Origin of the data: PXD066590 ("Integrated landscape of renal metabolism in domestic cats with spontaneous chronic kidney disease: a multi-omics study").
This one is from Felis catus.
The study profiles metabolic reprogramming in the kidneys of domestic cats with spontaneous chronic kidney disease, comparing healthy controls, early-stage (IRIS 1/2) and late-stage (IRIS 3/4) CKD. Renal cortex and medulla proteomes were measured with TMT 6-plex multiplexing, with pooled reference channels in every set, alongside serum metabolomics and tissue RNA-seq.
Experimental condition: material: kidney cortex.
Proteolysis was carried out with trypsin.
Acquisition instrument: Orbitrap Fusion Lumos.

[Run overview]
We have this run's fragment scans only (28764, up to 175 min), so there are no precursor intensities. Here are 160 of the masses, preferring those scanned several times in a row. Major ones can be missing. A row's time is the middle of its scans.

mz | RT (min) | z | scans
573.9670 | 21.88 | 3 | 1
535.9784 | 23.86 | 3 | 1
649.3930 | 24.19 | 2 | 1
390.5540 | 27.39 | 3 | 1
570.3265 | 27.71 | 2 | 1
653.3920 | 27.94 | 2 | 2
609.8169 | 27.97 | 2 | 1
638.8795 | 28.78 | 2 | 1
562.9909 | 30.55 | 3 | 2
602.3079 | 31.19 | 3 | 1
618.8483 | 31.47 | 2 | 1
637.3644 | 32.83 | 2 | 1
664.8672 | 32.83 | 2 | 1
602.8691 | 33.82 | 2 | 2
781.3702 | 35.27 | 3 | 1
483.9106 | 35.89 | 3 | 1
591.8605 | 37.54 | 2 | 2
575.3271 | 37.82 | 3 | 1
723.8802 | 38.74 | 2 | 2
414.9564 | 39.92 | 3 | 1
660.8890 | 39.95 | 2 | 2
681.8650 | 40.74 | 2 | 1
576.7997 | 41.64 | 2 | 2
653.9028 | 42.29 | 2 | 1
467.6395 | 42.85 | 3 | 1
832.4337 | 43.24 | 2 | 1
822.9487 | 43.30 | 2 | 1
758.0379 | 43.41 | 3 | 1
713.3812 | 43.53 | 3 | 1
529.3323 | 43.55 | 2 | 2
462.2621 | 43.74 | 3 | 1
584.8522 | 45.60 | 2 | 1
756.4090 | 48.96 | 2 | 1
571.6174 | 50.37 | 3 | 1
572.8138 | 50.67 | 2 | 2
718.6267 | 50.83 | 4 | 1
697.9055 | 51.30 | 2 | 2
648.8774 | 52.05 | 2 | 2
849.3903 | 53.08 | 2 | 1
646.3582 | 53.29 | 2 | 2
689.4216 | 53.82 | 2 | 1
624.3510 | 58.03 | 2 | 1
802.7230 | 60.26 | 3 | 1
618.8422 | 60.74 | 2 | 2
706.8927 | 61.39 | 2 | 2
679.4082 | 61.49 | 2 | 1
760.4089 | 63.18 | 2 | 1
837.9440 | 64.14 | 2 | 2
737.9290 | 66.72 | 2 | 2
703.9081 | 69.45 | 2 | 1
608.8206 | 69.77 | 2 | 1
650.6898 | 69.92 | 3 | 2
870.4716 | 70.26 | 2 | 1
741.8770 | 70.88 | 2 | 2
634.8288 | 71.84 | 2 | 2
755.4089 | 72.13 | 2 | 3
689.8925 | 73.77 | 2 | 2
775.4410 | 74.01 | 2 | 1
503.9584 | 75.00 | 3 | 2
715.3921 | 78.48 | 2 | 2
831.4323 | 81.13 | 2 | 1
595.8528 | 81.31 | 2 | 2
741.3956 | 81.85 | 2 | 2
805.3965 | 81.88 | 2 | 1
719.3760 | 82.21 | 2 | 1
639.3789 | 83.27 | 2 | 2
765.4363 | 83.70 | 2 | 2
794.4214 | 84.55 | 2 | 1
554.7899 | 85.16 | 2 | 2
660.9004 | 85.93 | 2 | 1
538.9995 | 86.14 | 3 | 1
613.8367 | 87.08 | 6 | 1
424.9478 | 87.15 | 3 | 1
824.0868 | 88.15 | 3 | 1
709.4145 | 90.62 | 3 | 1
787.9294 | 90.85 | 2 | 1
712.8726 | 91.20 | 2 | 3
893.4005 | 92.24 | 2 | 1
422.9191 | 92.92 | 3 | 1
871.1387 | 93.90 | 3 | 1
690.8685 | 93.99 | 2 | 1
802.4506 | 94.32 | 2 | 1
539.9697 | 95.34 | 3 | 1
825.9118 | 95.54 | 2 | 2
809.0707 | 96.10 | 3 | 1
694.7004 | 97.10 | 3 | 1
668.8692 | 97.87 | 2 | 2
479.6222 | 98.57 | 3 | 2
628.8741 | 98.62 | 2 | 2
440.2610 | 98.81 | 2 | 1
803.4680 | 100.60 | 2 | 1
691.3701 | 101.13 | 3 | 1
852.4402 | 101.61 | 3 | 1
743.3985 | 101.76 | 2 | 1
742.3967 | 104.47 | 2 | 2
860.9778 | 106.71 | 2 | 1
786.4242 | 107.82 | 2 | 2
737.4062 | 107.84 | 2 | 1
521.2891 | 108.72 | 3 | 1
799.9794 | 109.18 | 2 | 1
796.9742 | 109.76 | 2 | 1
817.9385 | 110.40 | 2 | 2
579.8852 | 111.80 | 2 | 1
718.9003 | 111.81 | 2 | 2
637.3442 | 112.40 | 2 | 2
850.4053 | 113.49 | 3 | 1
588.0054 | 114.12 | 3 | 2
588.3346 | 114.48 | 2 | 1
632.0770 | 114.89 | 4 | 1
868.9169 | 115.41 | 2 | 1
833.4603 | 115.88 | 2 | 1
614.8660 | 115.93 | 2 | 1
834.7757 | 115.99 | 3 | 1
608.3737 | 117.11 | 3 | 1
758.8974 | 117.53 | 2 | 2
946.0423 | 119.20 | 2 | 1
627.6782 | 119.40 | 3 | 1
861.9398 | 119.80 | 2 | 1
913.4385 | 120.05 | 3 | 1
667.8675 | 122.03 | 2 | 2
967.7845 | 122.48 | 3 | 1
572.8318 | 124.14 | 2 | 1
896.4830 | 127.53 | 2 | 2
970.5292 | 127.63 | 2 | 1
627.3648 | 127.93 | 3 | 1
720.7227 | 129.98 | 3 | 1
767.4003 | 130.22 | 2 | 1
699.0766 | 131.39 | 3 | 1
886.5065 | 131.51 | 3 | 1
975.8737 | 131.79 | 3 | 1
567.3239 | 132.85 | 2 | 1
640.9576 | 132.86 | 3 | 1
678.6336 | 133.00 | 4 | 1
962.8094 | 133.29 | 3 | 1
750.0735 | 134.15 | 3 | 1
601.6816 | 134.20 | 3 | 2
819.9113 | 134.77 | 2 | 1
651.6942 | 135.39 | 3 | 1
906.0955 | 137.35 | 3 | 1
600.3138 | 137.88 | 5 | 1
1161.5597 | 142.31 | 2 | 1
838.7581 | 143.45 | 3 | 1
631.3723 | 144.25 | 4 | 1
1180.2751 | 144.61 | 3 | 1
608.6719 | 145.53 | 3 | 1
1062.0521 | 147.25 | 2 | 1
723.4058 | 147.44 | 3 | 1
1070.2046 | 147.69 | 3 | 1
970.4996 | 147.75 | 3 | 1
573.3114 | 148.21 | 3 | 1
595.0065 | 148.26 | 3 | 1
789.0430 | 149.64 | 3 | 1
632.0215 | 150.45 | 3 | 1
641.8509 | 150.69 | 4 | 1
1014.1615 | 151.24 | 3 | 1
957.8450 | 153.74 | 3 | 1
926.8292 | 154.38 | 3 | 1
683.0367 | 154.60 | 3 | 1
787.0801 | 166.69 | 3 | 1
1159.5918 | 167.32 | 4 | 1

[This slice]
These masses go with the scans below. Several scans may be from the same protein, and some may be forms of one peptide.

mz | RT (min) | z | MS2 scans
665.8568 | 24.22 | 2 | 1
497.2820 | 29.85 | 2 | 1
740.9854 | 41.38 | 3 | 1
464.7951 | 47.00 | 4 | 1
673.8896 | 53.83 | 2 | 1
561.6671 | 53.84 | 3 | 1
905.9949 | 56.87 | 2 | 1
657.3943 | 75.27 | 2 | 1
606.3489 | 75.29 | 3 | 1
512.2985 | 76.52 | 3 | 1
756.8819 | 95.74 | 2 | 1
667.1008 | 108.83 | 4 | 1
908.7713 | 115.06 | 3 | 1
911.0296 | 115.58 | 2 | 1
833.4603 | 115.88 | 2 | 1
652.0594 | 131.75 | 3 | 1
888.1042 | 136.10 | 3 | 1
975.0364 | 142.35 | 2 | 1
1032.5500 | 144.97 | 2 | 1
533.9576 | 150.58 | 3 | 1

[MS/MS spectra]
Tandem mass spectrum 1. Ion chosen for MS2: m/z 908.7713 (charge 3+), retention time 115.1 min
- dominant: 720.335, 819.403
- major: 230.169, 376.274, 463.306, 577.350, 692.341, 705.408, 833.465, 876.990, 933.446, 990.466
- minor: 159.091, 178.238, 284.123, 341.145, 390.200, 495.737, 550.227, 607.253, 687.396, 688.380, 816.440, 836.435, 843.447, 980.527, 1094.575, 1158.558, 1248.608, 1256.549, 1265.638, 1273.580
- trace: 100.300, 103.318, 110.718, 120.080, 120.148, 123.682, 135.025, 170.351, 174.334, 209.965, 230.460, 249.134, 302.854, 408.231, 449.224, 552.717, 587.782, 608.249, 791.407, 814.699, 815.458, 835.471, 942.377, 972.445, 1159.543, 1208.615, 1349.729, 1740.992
Best candidate: [+229.1629]-C[+57.0215]C[+57.0215]GLVNGPADWGNNFQQNSK[+229.1629]
P(correct): 99%
Protein: Tetraspanin (TSPAN8, A0ABI7WRJ1)
Fragment matches:
  376.274 y1
  463.306 y2
  577.350 y3
  705.408 y4
  833.465 y5
  980.527 y6
  1094.575 y7
  1208.615 y8
  1265.638 y9
  390.200 b1
  550.227 b2
  607.253 b3
  720.335 b4
  819.403 b5
  933.446 b6
  990.466 b7
  1158.558 b9
  1273.580 b10
  687.396 y4-H2O
  688.380 y4-NH3
  815.458 y5-H2O
  816.440 y5-NH3
  408.231 y5-H2O++
  1248.608 y9-NH3
  1159.543 y19-NH3++
  1256.549 b10-NH3
  692.341 a4
  791.407 a5
  284.123 internal-PAD
  341.145 internal-GPAD
  120.080 immonium F
  159.091 immonium W
  230.169 intact tag

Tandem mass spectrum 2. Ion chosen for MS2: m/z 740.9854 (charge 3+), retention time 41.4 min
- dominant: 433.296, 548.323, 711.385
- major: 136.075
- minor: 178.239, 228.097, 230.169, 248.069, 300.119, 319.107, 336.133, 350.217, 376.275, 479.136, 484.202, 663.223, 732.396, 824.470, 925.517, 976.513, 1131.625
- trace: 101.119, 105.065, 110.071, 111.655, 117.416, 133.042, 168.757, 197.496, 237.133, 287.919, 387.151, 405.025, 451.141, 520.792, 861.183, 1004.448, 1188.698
Best candidate: SC[+57.0215]AC[+57.0215]PSPSDSSC[+57.0215]TLYDGK[+229.1629]
P(correct): 99%
Protein: Tetraspanin (TSPAN8, A0ABI7WRJ1)
Fragment matches:
  376.275 y1
  433.296 y2
  548.323 y3
  711.385 y4
  824.470 y5
  925.517 y6
  248.069 b2
  319.107 b3
  479.136 b4
  663.223 b6
  451.141 a4
  300.119 internal-PSD
  387.151 internal-SPSD
  484.202 internal-PSPSD
  133.042 immonium C(cam)
  136.075 immonium Y
  230.169 intact tag

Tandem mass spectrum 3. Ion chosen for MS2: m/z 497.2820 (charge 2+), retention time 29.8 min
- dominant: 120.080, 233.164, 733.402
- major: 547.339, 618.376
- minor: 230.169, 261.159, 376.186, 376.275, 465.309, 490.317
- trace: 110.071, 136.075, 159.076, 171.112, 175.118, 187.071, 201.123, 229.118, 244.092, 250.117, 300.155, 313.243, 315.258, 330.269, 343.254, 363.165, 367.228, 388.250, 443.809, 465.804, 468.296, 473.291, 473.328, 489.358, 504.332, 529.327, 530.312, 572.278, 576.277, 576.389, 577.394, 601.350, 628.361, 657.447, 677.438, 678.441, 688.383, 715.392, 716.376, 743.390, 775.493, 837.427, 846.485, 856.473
Best candidate: FLDAGNK[+229.1629]
P(correct): 99%
Protein: Protein disulfide-isomerase (PDIA3, A0ABI8ACP4)
Fragment matches:
  376.275 y1
  490.317 y2
  547.339 y3
  618.376 y4
  733.402 y5
  846.485 y6
  261.159 b2
  376.186 b3
  473.291 y2-NH3
  529.327 y3-H2O
  530.312 y3-NH3
  601.350 y4-NH3
  715.392 y5-H2O
  716.376 y5-NH3
  233.164 a2
  159.076 internal-DA-CO
  187.071 internal-DA
  201.123 internal-LD-CO
  229.118 internal-LD
  244.092 internal-DAG
  300.155 internal-LDA
  120.080 immonium F
  230.169 intact tag

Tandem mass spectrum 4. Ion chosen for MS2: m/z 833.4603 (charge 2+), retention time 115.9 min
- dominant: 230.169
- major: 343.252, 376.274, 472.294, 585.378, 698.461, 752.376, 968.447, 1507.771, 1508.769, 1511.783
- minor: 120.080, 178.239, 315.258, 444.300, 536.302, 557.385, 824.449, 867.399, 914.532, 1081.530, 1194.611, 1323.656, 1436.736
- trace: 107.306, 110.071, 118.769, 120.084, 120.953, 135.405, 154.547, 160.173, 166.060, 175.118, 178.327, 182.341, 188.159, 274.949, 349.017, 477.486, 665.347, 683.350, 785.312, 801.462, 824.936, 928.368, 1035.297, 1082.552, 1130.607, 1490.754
Best candidate: not identified

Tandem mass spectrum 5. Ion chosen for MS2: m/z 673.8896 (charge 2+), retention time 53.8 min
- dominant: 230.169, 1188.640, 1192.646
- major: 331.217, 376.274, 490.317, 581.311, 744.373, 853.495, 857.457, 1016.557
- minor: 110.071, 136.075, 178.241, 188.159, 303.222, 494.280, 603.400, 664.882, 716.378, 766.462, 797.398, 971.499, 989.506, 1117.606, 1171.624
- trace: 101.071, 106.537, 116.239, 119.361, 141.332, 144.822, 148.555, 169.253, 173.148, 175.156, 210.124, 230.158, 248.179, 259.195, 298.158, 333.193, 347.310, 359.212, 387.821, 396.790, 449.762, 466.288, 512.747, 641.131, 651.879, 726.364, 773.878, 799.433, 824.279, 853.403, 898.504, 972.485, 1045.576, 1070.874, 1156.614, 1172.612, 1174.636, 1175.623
Best candidate: [+229.1629]-TYSYLNK[+229.1629]
P(correct): 99%
Protein: NPC intracellular cholesterol transporter 2 (NPC2, M3X1L5)
Fragment matches:
  376.274 y1
  490.317 y2
  603.400 y3
  766.462 y4
  853.495 y5
  1016.557 y6
  331.217 b1
  494.280 b2
  581.311 b3
  744.373 b4
  857.457 b5
  971.499 b6
  726.364 b4-H2O
  303.222 a1
  466.288 a2
  716.378 a4
  664.882 precursor-H2O++
  136.075 immonium Y
  230.169 intact tag

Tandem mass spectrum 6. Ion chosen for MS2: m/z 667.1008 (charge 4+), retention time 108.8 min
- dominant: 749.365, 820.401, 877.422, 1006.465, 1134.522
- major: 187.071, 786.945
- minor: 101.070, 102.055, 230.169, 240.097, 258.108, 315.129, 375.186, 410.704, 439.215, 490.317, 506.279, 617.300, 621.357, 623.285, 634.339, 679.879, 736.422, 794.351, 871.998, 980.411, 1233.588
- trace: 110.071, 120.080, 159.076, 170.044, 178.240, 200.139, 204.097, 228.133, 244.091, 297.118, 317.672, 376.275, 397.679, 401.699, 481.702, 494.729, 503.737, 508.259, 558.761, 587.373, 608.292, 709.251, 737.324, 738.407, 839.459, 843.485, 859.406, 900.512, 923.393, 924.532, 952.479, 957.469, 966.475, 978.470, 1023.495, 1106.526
Best candidate: [+229.1629]-YDDNGEGITLFRPSHLMNK[+229.1629]
P(correct): 99%
Protein: Protein disulfide-isomerase (PDIA3, A0ABI8ACP4)
Fragment matches:
  376.275 y1
  490.317 y2
  621.357 y3
  679.879 y9++
  736.422 y10++
  786.945 y11++
  843.485 y12++
  871.998 y13++
  508.259 b2
  623.285 b3
  737.324 b4
  794.351 b5
  923.393 b6
  980.411 b7
  966.475 b15++
  957.469 b15-H2O++
  244.091 internal-GEG
  102.055 immonium E
  110.071 immonium H
  120.080 immonium F
  230.169 intact tag

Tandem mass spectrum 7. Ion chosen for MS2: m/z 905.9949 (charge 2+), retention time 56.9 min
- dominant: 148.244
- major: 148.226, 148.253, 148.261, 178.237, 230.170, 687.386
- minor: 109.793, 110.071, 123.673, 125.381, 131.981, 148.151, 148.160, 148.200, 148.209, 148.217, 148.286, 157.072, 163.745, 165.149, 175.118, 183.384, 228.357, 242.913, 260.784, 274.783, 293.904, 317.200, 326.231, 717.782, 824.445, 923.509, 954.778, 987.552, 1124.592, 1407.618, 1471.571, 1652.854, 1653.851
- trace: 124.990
Best candidate: [+229.1629]-SLGAEHVLTEEQLR
P(correct): 90%
Protein: Enoyl-[acyl-carrier-protein] reductase, mitochondrial (MECR, A0ABI8A2H0)
Fragment matches:
  175.118 y1
  987.552 y8
  1124.592 y9
  317.200 b1
  687.386 b5
  824.445 b6
  923.509 b7
  110.071 immonium H
  230.170 intact tag

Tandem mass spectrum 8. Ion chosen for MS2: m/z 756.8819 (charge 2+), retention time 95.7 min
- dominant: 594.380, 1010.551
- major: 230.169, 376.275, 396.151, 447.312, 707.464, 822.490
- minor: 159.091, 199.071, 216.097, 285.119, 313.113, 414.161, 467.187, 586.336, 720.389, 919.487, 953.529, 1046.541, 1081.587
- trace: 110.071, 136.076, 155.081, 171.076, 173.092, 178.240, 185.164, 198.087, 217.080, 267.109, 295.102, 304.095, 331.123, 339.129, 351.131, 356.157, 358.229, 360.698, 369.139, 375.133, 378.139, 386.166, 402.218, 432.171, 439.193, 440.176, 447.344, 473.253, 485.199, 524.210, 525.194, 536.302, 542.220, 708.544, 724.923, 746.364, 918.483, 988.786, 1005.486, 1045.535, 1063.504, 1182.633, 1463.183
Best candidate: no peptide assigned

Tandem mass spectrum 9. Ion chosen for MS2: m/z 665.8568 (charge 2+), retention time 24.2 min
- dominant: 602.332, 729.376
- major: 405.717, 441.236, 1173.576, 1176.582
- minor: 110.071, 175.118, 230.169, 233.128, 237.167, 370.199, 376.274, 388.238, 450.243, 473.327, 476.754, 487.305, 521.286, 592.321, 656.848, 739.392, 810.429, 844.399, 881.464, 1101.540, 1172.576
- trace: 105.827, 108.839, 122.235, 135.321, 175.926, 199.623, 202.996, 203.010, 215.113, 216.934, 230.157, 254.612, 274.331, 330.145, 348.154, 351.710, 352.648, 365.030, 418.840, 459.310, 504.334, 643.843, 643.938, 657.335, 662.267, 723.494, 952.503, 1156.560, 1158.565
Best candidate: [+229.1629]-GTVDHAAAFGR
P(correct): 99%
Protein: VOC domain-containing protein (CALB2, A0ABI8ANG1)
Fragment matches:
  175.118 y1
  450.243 y4
  521.286 y5
  592.321 y6
  729.376 y7
  844.399 y8
  388.238 b2
  487.305 b3
  602.332 b4
  739.392 b5
  370.199 b5++
  810.429 b6
  405.717 b6++
  881.464 b7
  441.236 b7++
  952.503 b8
  476.754 b8++
  215.113 y2-NH3
  459.310 a3
  656.848 precursor-H2O++
  657.335 precursor-NH3++
  110.071 immonium H
  230.169 intact tag

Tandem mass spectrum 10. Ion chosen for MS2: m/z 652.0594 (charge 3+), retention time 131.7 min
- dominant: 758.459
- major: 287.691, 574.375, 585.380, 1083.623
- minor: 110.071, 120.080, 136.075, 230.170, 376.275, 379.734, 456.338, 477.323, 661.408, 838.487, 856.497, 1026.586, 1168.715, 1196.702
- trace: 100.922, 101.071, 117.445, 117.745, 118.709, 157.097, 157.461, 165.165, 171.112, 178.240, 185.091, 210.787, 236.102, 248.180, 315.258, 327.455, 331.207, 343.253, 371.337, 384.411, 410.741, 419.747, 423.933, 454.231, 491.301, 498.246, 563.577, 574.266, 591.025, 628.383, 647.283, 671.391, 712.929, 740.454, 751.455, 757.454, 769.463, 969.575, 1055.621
Best candidate: [+229.1629]-LLEPSSLGGIPSPTK[+229.1629]
P(correct): 99%
Protein: Mitochondrial import inner membrane translocase subunit TIM22 (TIMM22, A0ABI8ANQ7)
Fragment matches:
  376.275 y1
  477.323 y2
  574.375 y3
  287.691 y3++
  661.408 y4
  331.207 y4++
  758.459 y5
  379.734 y5++
  343.253 b1
  456.338 b2
  585.380 b3
  769.463 b5
  856.497 b6
  969.575 b7
  1083.623 b9
  1196.702 b10
  740.454 y5-H2O
  751.455 b5-H2O
  838.487 b6-H2O
  315.258 a1
  1055.621 a9
  1168.715 a10
  157.097 internal-PS-CO
  171.112 internal-LG
  185.091 internal-PS
  230.170 intact tag

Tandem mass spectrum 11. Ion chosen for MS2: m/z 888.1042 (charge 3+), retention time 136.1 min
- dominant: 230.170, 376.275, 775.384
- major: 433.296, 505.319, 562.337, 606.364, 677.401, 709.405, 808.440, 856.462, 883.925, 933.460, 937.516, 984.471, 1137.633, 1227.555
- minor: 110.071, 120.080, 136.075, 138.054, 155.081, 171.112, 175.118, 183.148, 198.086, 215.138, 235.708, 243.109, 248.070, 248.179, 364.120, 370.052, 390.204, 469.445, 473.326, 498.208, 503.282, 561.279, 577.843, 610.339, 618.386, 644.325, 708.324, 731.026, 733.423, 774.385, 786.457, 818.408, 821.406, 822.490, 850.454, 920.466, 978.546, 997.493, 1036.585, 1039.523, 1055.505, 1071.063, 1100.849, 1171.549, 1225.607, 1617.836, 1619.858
Best candidate: [+229.1629]-M[+15.9949]MAEIYAN[+0.9840]GPISC[+57.0215]GIMATEK[+229.1629]
P(correct): 90%
Protein: cathepsin X (CTSZ, A0ABI7WAH0)
Fragment matches:
  376.275 y1
  505.319 y2
  606.364 y3
  677.401 y4
  808.440 y5
  978.546 y7
  1225.607 y9
  708.324 b4
  821.406 b5
  984.471 b6
  1055.505 b7
  1227.555 b9
  644.325 b4-CH4SO
  920.466 b6-CH4SO
  136.075 immonium Y
  230.170 intact tag

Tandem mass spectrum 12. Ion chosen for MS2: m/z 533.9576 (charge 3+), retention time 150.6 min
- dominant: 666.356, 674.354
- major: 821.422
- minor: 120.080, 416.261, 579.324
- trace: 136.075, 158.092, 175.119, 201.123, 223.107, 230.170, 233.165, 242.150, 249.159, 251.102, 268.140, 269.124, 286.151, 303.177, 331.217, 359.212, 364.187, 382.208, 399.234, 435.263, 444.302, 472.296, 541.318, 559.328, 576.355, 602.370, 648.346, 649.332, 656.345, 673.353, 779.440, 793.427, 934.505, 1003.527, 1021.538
Best candidate: [+229.1629]-ELSDFISYLQR
P(correct): 99%
Protein: Protein disulfide-isomerase (PDIA3, A0ABI8ACP4)
Fragment matches:
  175.119 y1
  303.177 y2
  416.261 y3
  579.324 y4
  666.356 y5
  779.440 y6
  359.212 b1
  472.296 b2
  559.328 b3
  674.354 b4
  821.422 b5
  934.505 b6
  1021.538 b7
  158.092 y1-NH3
  286.151 y2-NH3
  399.234 y3-NH3
  648.346 y5-H2O
  649.332 y5-NH3
  541.318 b3-H2O
  656.345 b4-H2O
  1003.527 b7-H2O
  331.217 a1
  444.302 a2
  793.427 a5
  201.123 internal-LS
  223.107 internal-SY-CO
  242.150 internal-LQ
  251.102 internal-SY
  364.187 internal-ISY
  120.080 immonium F
  136.075 immonium Y
  230.170 intact tag

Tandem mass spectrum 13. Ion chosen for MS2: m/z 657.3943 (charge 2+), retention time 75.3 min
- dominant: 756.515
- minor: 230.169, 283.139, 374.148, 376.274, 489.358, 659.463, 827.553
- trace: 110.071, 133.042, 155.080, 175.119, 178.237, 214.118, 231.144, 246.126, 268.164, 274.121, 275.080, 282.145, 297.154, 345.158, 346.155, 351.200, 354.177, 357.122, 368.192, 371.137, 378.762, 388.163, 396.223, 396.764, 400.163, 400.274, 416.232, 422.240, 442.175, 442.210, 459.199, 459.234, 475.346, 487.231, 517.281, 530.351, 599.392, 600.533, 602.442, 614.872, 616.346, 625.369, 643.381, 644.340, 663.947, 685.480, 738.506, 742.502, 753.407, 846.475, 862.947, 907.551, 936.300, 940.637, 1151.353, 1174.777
Best candidate: VNC[+57.0215]LAPGLIK[+229.1629]
P(correct): 99%
Protein: Dehydrogenase/reductase SDR family member 4 (LOC101098145, A0ABI7ZW35)
Fragment matches:
  376.274 y1
  489.358 y2
  602.442 y3
  659.463 y4
  756.515 y5
  378.762 y5++
  827.553 y6
  940.637 y7
  214.118 b2
  374.148 b3
  487.231 b4
  357.122 b3-NH3
  346.155 a3
  459.234 a4
  155.080 internal-PG
  246.126 internal-C[+57.0215]L-CO
  268.164 internal-PGL
  274.121 internal-C[+57.0215]L
  275.080 internal-NC[+57.0215]
  345.158 internal-C[+57.0215]LA
  388.163 internal-NC[+57.0215]L
  442.210 internal-C[+57.0215]LAP
  459.199 internal-NC[+57.0215]LA
  133.042 immonium C(cam)
  230.169 intact tag

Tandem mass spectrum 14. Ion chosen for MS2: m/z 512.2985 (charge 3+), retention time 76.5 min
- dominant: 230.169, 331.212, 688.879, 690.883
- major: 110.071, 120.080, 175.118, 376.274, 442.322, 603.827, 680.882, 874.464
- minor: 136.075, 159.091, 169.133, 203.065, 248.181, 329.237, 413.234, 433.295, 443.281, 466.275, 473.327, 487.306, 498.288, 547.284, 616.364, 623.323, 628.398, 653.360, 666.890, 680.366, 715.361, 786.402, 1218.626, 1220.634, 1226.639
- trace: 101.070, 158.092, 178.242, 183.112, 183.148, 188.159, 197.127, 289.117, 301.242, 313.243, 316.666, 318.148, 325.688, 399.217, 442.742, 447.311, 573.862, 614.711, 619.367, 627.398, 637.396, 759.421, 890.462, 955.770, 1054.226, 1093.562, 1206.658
Best candidate: [+229.1629]-VLWMDK[+229.1629]ER
P(correct): 98%
Protein: Dehydrogenase/reductase SDR family member 4 (LOC101098145, A0ABI7ZW35)
Fragment matches:
  175.118 y1
  331.212 y3++
  1093.562 y6
  547.284 y6++
  603.827 y7++
  329.237 b1
  442.322 b2
  628.398 b3
  874.464 b5
  616.364 b6++
  680.882 b7++
  158.092 y1-NH3
  759.421 y4-NH3
  890.462 y5-NH3
  301.242 a1
  159.091 immonium W
  230.169 intact tag

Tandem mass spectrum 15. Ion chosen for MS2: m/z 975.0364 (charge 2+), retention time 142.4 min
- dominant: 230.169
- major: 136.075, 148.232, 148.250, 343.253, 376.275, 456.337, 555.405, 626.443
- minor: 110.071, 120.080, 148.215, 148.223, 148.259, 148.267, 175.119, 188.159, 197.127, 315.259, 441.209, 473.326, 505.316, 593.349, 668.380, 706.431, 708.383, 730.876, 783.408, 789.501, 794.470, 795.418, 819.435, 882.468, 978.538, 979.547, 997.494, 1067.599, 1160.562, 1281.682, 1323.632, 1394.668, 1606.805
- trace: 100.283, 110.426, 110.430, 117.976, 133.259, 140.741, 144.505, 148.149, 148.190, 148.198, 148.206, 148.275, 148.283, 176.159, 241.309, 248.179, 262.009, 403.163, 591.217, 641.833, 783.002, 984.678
Best candidate: [+229.1629]-LLVAYYDVDYEK[+229.1629]
P(correct): 99%
Protein: Protein disulfide-isomerase (PDIA3, A0ABI8ACP4)
Fragment matches:
  376.275 y1
  505.316 y2
  668.380 y3
  783.408 y4
  882.468 y5
  997.494 y6
  1160.562 y7
  1323.632 y8
  1394.668 y9
  1606.805 y11
  343.253 b1
  456.337 b2
  555.405 b3
  626.443 b4
  789.501 b5
  1067.599 b7
  1281.682 b9
  315.259 a1
  136.075 immonium Y
  230.169 intact tag

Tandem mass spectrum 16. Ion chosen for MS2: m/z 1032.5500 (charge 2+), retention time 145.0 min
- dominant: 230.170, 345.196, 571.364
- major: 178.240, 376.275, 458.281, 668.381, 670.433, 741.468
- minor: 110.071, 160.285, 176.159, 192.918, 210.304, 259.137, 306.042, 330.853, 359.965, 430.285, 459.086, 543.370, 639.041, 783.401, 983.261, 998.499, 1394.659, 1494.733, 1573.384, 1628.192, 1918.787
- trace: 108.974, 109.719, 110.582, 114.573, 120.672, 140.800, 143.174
Relative to scan 15, the neutral mass is about 115.03 Da heavier. Recurring here: scan 15's y1, y3, y4 and y9. Shifted by that mass: scan 15's b1 to 458.281 (b2 here), b2 to 571.364 (b3 here), b3 to 670.433 (b4 here), b4 to 741.468 (b5 here).
Best candidate: [+229.1629]-DLLVAYYDVDYEK[+229.1629]
P(correct): 99%
Protein: Protein disulfide-isomerase (PDIA3, A0ABI8ACP4)
Fragment matches:
  376.275 y1
  668.381 y3
  783.401 y4
  1394.659 y9
  345.196 b1
  458.281 b2
  571.364 b3
  670.433 b4
  741.468 b5
  430.285 a2
  543.370 a3
  230.170 intact tag

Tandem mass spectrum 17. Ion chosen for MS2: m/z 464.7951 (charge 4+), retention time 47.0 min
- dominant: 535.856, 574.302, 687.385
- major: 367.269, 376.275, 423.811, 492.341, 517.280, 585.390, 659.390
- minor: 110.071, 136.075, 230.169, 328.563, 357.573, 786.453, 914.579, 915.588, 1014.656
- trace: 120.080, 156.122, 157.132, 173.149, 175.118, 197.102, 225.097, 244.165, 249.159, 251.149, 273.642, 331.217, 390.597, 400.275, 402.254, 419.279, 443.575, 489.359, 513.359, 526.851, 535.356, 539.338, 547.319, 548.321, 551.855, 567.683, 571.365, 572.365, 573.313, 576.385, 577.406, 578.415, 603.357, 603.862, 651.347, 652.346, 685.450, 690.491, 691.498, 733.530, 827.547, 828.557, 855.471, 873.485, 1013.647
Best candidate: [+229.1629]-TADGIVSHLK[+229.1629]K[+229.1629]
P(correct): 99%
Protein: Protein disulfide-isomerase (PDIA3, A0ABI8ACP4)
Fragment matches:
  376.275 y1
  733.530 y2
  367.269 y2++
  423.811 y3++
  492.341 y4++
  328.563 y4+++
  535.856 y5++
  357.573 y5+++
  585.390 y6++
  390.597 y6+++
  331.217 b1
  402.254 b2
  517.280 b3
  574.302 b4
  687.385 b5
  786.453 b6
  873.485 b7
  526.851 y5-H2O++
  576.385 y6-H2O++
  855.471 b7-H2O
  659.390 a5
  197.102 internal-SH-CO
  225.097 internal-SH
  251.149 internal-HL
  110.071 immonium H
  230.169 intact tag

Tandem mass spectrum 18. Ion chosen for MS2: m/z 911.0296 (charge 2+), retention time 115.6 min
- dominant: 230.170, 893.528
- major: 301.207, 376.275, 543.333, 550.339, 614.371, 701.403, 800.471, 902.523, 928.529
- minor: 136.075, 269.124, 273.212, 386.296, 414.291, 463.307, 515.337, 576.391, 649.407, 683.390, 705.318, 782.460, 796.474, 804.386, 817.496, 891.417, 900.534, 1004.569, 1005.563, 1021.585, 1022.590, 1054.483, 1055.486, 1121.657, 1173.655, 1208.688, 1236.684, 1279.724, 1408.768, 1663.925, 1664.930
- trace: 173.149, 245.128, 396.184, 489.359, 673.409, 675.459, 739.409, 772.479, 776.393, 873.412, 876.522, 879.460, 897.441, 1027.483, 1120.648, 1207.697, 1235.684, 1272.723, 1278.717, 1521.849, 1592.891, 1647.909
Best candidate: [+229.1629]-ALEASVQPFVSSK[+229.1629]
P(correct): 99%
Protein: Enoyl-[acyl-carrier-protein] reductase, mitochondrial (MECR, A0ABI8A2H0)
Fragment matches:
  376.275 y1
  463.307 y2
  550.339 y3
  649.407 y4
  796.474 y5
  893.528 y6
  1021.585 y7
  1120.648 y8
  1207.697 y9
  1278.717 y10
  301.207 b1
  414.291 b2
  543.333 b3
  614.371 b4
  701.403 b5
  800.471 b6
  928.529 b7
  1004.569 y7-NH3
  683.390 b5-H2O
  782.460 b6-H2O
  273.212 a1
  386.296 a2
  515.337 a3
  673.409 a5
  772.479 a6
  900.534 a7
  902.523 precursor-NH3++
  245.128 internal-PF
  230.170 intact tag

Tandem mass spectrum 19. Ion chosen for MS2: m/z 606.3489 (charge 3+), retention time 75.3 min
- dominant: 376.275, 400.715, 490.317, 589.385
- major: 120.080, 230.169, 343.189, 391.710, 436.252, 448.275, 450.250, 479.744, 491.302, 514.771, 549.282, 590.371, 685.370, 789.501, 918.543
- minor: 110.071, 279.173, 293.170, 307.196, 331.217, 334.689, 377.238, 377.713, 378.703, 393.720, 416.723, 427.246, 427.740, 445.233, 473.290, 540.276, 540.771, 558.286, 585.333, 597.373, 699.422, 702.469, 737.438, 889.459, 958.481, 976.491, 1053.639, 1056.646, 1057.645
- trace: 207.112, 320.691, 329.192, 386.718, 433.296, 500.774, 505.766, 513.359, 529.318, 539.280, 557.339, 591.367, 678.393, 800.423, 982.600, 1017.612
Best candidate: [+229.1629]-FAHTNVESLVNK[+229.1629]
P(correct): 99%
Protein: Protein disulfide-isomerase (PDIA3, A0ABI8ACP4)
Fragment matches:
  376.275 y1
  490.317 y2
  589.385 y3
  702.469 y4
  789.501 y5
  918.543 y6
  1017.612 y7
  377.238 b1
  448.275 b2
  585.333 b3
  293.170 b3++
  800.423 b5
  400.715 b5++
  450.250 b6++
  514.771 b7++
  558.286 b8++
  473.290 y2-NH3
  334.689 b4-H2O++
  391.710 b5-H2O++
  505.766 b7-H2O++
  549.282 b8-H2O++
  557.339 a3
  110.071 immonium H
  120.080 immonium F
  230.169 intact tag

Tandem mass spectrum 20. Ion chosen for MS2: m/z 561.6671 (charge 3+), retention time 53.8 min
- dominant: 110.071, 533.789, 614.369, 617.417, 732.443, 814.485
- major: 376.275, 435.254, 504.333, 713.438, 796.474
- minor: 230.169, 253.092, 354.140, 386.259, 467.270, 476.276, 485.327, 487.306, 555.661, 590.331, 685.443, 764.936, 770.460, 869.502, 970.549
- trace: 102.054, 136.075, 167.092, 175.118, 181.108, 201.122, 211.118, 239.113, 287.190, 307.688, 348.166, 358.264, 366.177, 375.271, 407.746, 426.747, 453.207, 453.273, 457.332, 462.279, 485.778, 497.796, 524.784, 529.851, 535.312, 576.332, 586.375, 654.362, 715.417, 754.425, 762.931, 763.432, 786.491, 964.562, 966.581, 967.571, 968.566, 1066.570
Best candidate: [+229.1629]-GVVEVTHDLQK[+229.1629]
P(correct): 99%
Protein: Serpin H1 (SERPINH1, A0ABI7YBK5)
Fragment matches:
  376.275 y1
  504.333 y2
  617.417 y3
  732.443 y4
  869.502 y5
  435.254 y5++
  970.549 y6
  485.778 y6++
  535.312 y7++
  287.190 b1
  386.259 b2
  485.327 b3
  614.369 b4
  713.438 b5
  814.485 b6
  476.276 b7++
  1066.570 b8
  533.789 b8++
  590.331 b9++
  654.362 b10++
  487.306 y2-NH3
  715.417 y4-NH3
  796.474 b6-H2O
  467.270 b7-H2O++
  524.784 b8-H2O++
  358.264 a2
  457.332 a3
  586.375 a4
  685.443 a5
  786.491 a6
  555.661 precursor-H2O+++
  201.122 internal-VT
  211.118 internal-TH-CO
  239.113 internal-TH
  253.092 internal-HD
  354.140 internal-THD
  366.177 internal-HDL
  453.207 internal-VTHD
  102.054 immonium E
  110.071 immonium H
  230.169 intact tag

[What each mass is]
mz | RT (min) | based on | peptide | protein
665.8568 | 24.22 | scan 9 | [+229.1629]-GTVDHAAAFGR | CALB2
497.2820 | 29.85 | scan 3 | FLDAGNK[+229.1629] | PDIA3
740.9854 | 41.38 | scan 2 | SC[+57.0215]AC[+57.0215]PSPSDSSC[+57.0215]TLYDGK[+229.1629] | TSPAN8
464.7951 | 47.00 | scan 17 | [+229.1629]-TADGIVSHLK[+229.1629]K[+229.1629] | PDIA3
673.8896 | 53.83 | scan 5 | [+229.1629]-TYSYLNK[+229.1629] | NPC2
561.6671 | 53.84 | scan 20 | [+229.1629]-GVVEVTHDLQK[+229.1629] | SERPINH1
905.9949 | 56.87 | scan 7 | [+229.1629]-SLGAEHVLTEEQLR | MECR
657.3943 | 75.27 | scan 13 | VNC[+57.0215]LAPGLIK[+229.1629] | Dehydrogenase/reductase SDR family member 4 (A0ABI7ZW35)
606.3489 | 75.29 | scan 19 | [+229.1629]-FAHTNVESLVNK[+229.1629] | PDIA3
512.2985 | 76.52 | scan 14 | [+229.1629]-VLWMDK[+229.1629]ER | Dehydrogenase/reductase SDR family member 4 (A0ABI7ZW35)
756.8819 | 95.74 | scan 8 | unknown | -
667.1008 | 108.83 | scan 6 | [+229.1629]-YDDNGEGITLFRPSHLMNK[+229.1629] | PDIA3
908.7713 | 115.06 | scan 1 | [+229.1629]-C[+57.0215]C[+57.0215]GLVNGPADWGNNFQQNSK[+229.1629] | TSPAN8
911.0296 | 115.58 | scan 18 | [+229.1629]-ALEASVQPFVSSK[+229.1629] | MECR
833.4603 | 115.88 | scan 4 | unknown | -
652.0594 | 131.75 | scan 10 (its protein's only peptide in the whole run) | [+229.1629]-LLEPSSLGGIPSPTK[+229.1629] | TIMM22 (rests on one peptide)
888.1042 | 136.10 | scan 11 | [+229.1629]-M[+15.9949]MAEIYAN[+0.9840]GPISC[+57.0215]GIMATEK[+229.1629] | CTSZ
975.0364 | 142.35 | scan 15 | [+229.1629]-LLVAYYDVDYEK[+229.1629] | PDIA3
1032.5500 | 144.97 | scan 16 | [+229.1629]-DLLVAYYDVDYEK[+229.1629] | PDIA3
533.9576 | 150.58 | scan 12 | [+229.1629]-ELSDFISYLQR | PDIA3

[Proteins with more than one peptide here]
- Scans 1 and 2: 2 peptides of Tetraspanin (TSPAN8, A0ABI7WRJ1). These scans cover residues 151-188 of its 238 residues.
- Scans 3, 6, 12, 15, 16, 17 and 19: 7 peptides of Protein disulfide-isomerase (PDIA3, A0ABI8ACP4). These scans cover residues 120-130, 184-214, 259-271, 290-296 and 472-482 of its 505 residues.
- Scans 7 and 18: 2 peptides of Enoyl-[acyl-carrier-protein] reductase, mitochondrial (MECR, A0ABI8A2H0). These scans cover residues 154-167 and 280-292 of its 298 residues.
- Scans 13 and 14: 2 peptides of Dehydrogenase/reductase SDR family member 4 (LOC101098145, A0ABI7ZW35). These scans cover residues 208-217 and 223-230 of its 307 residues.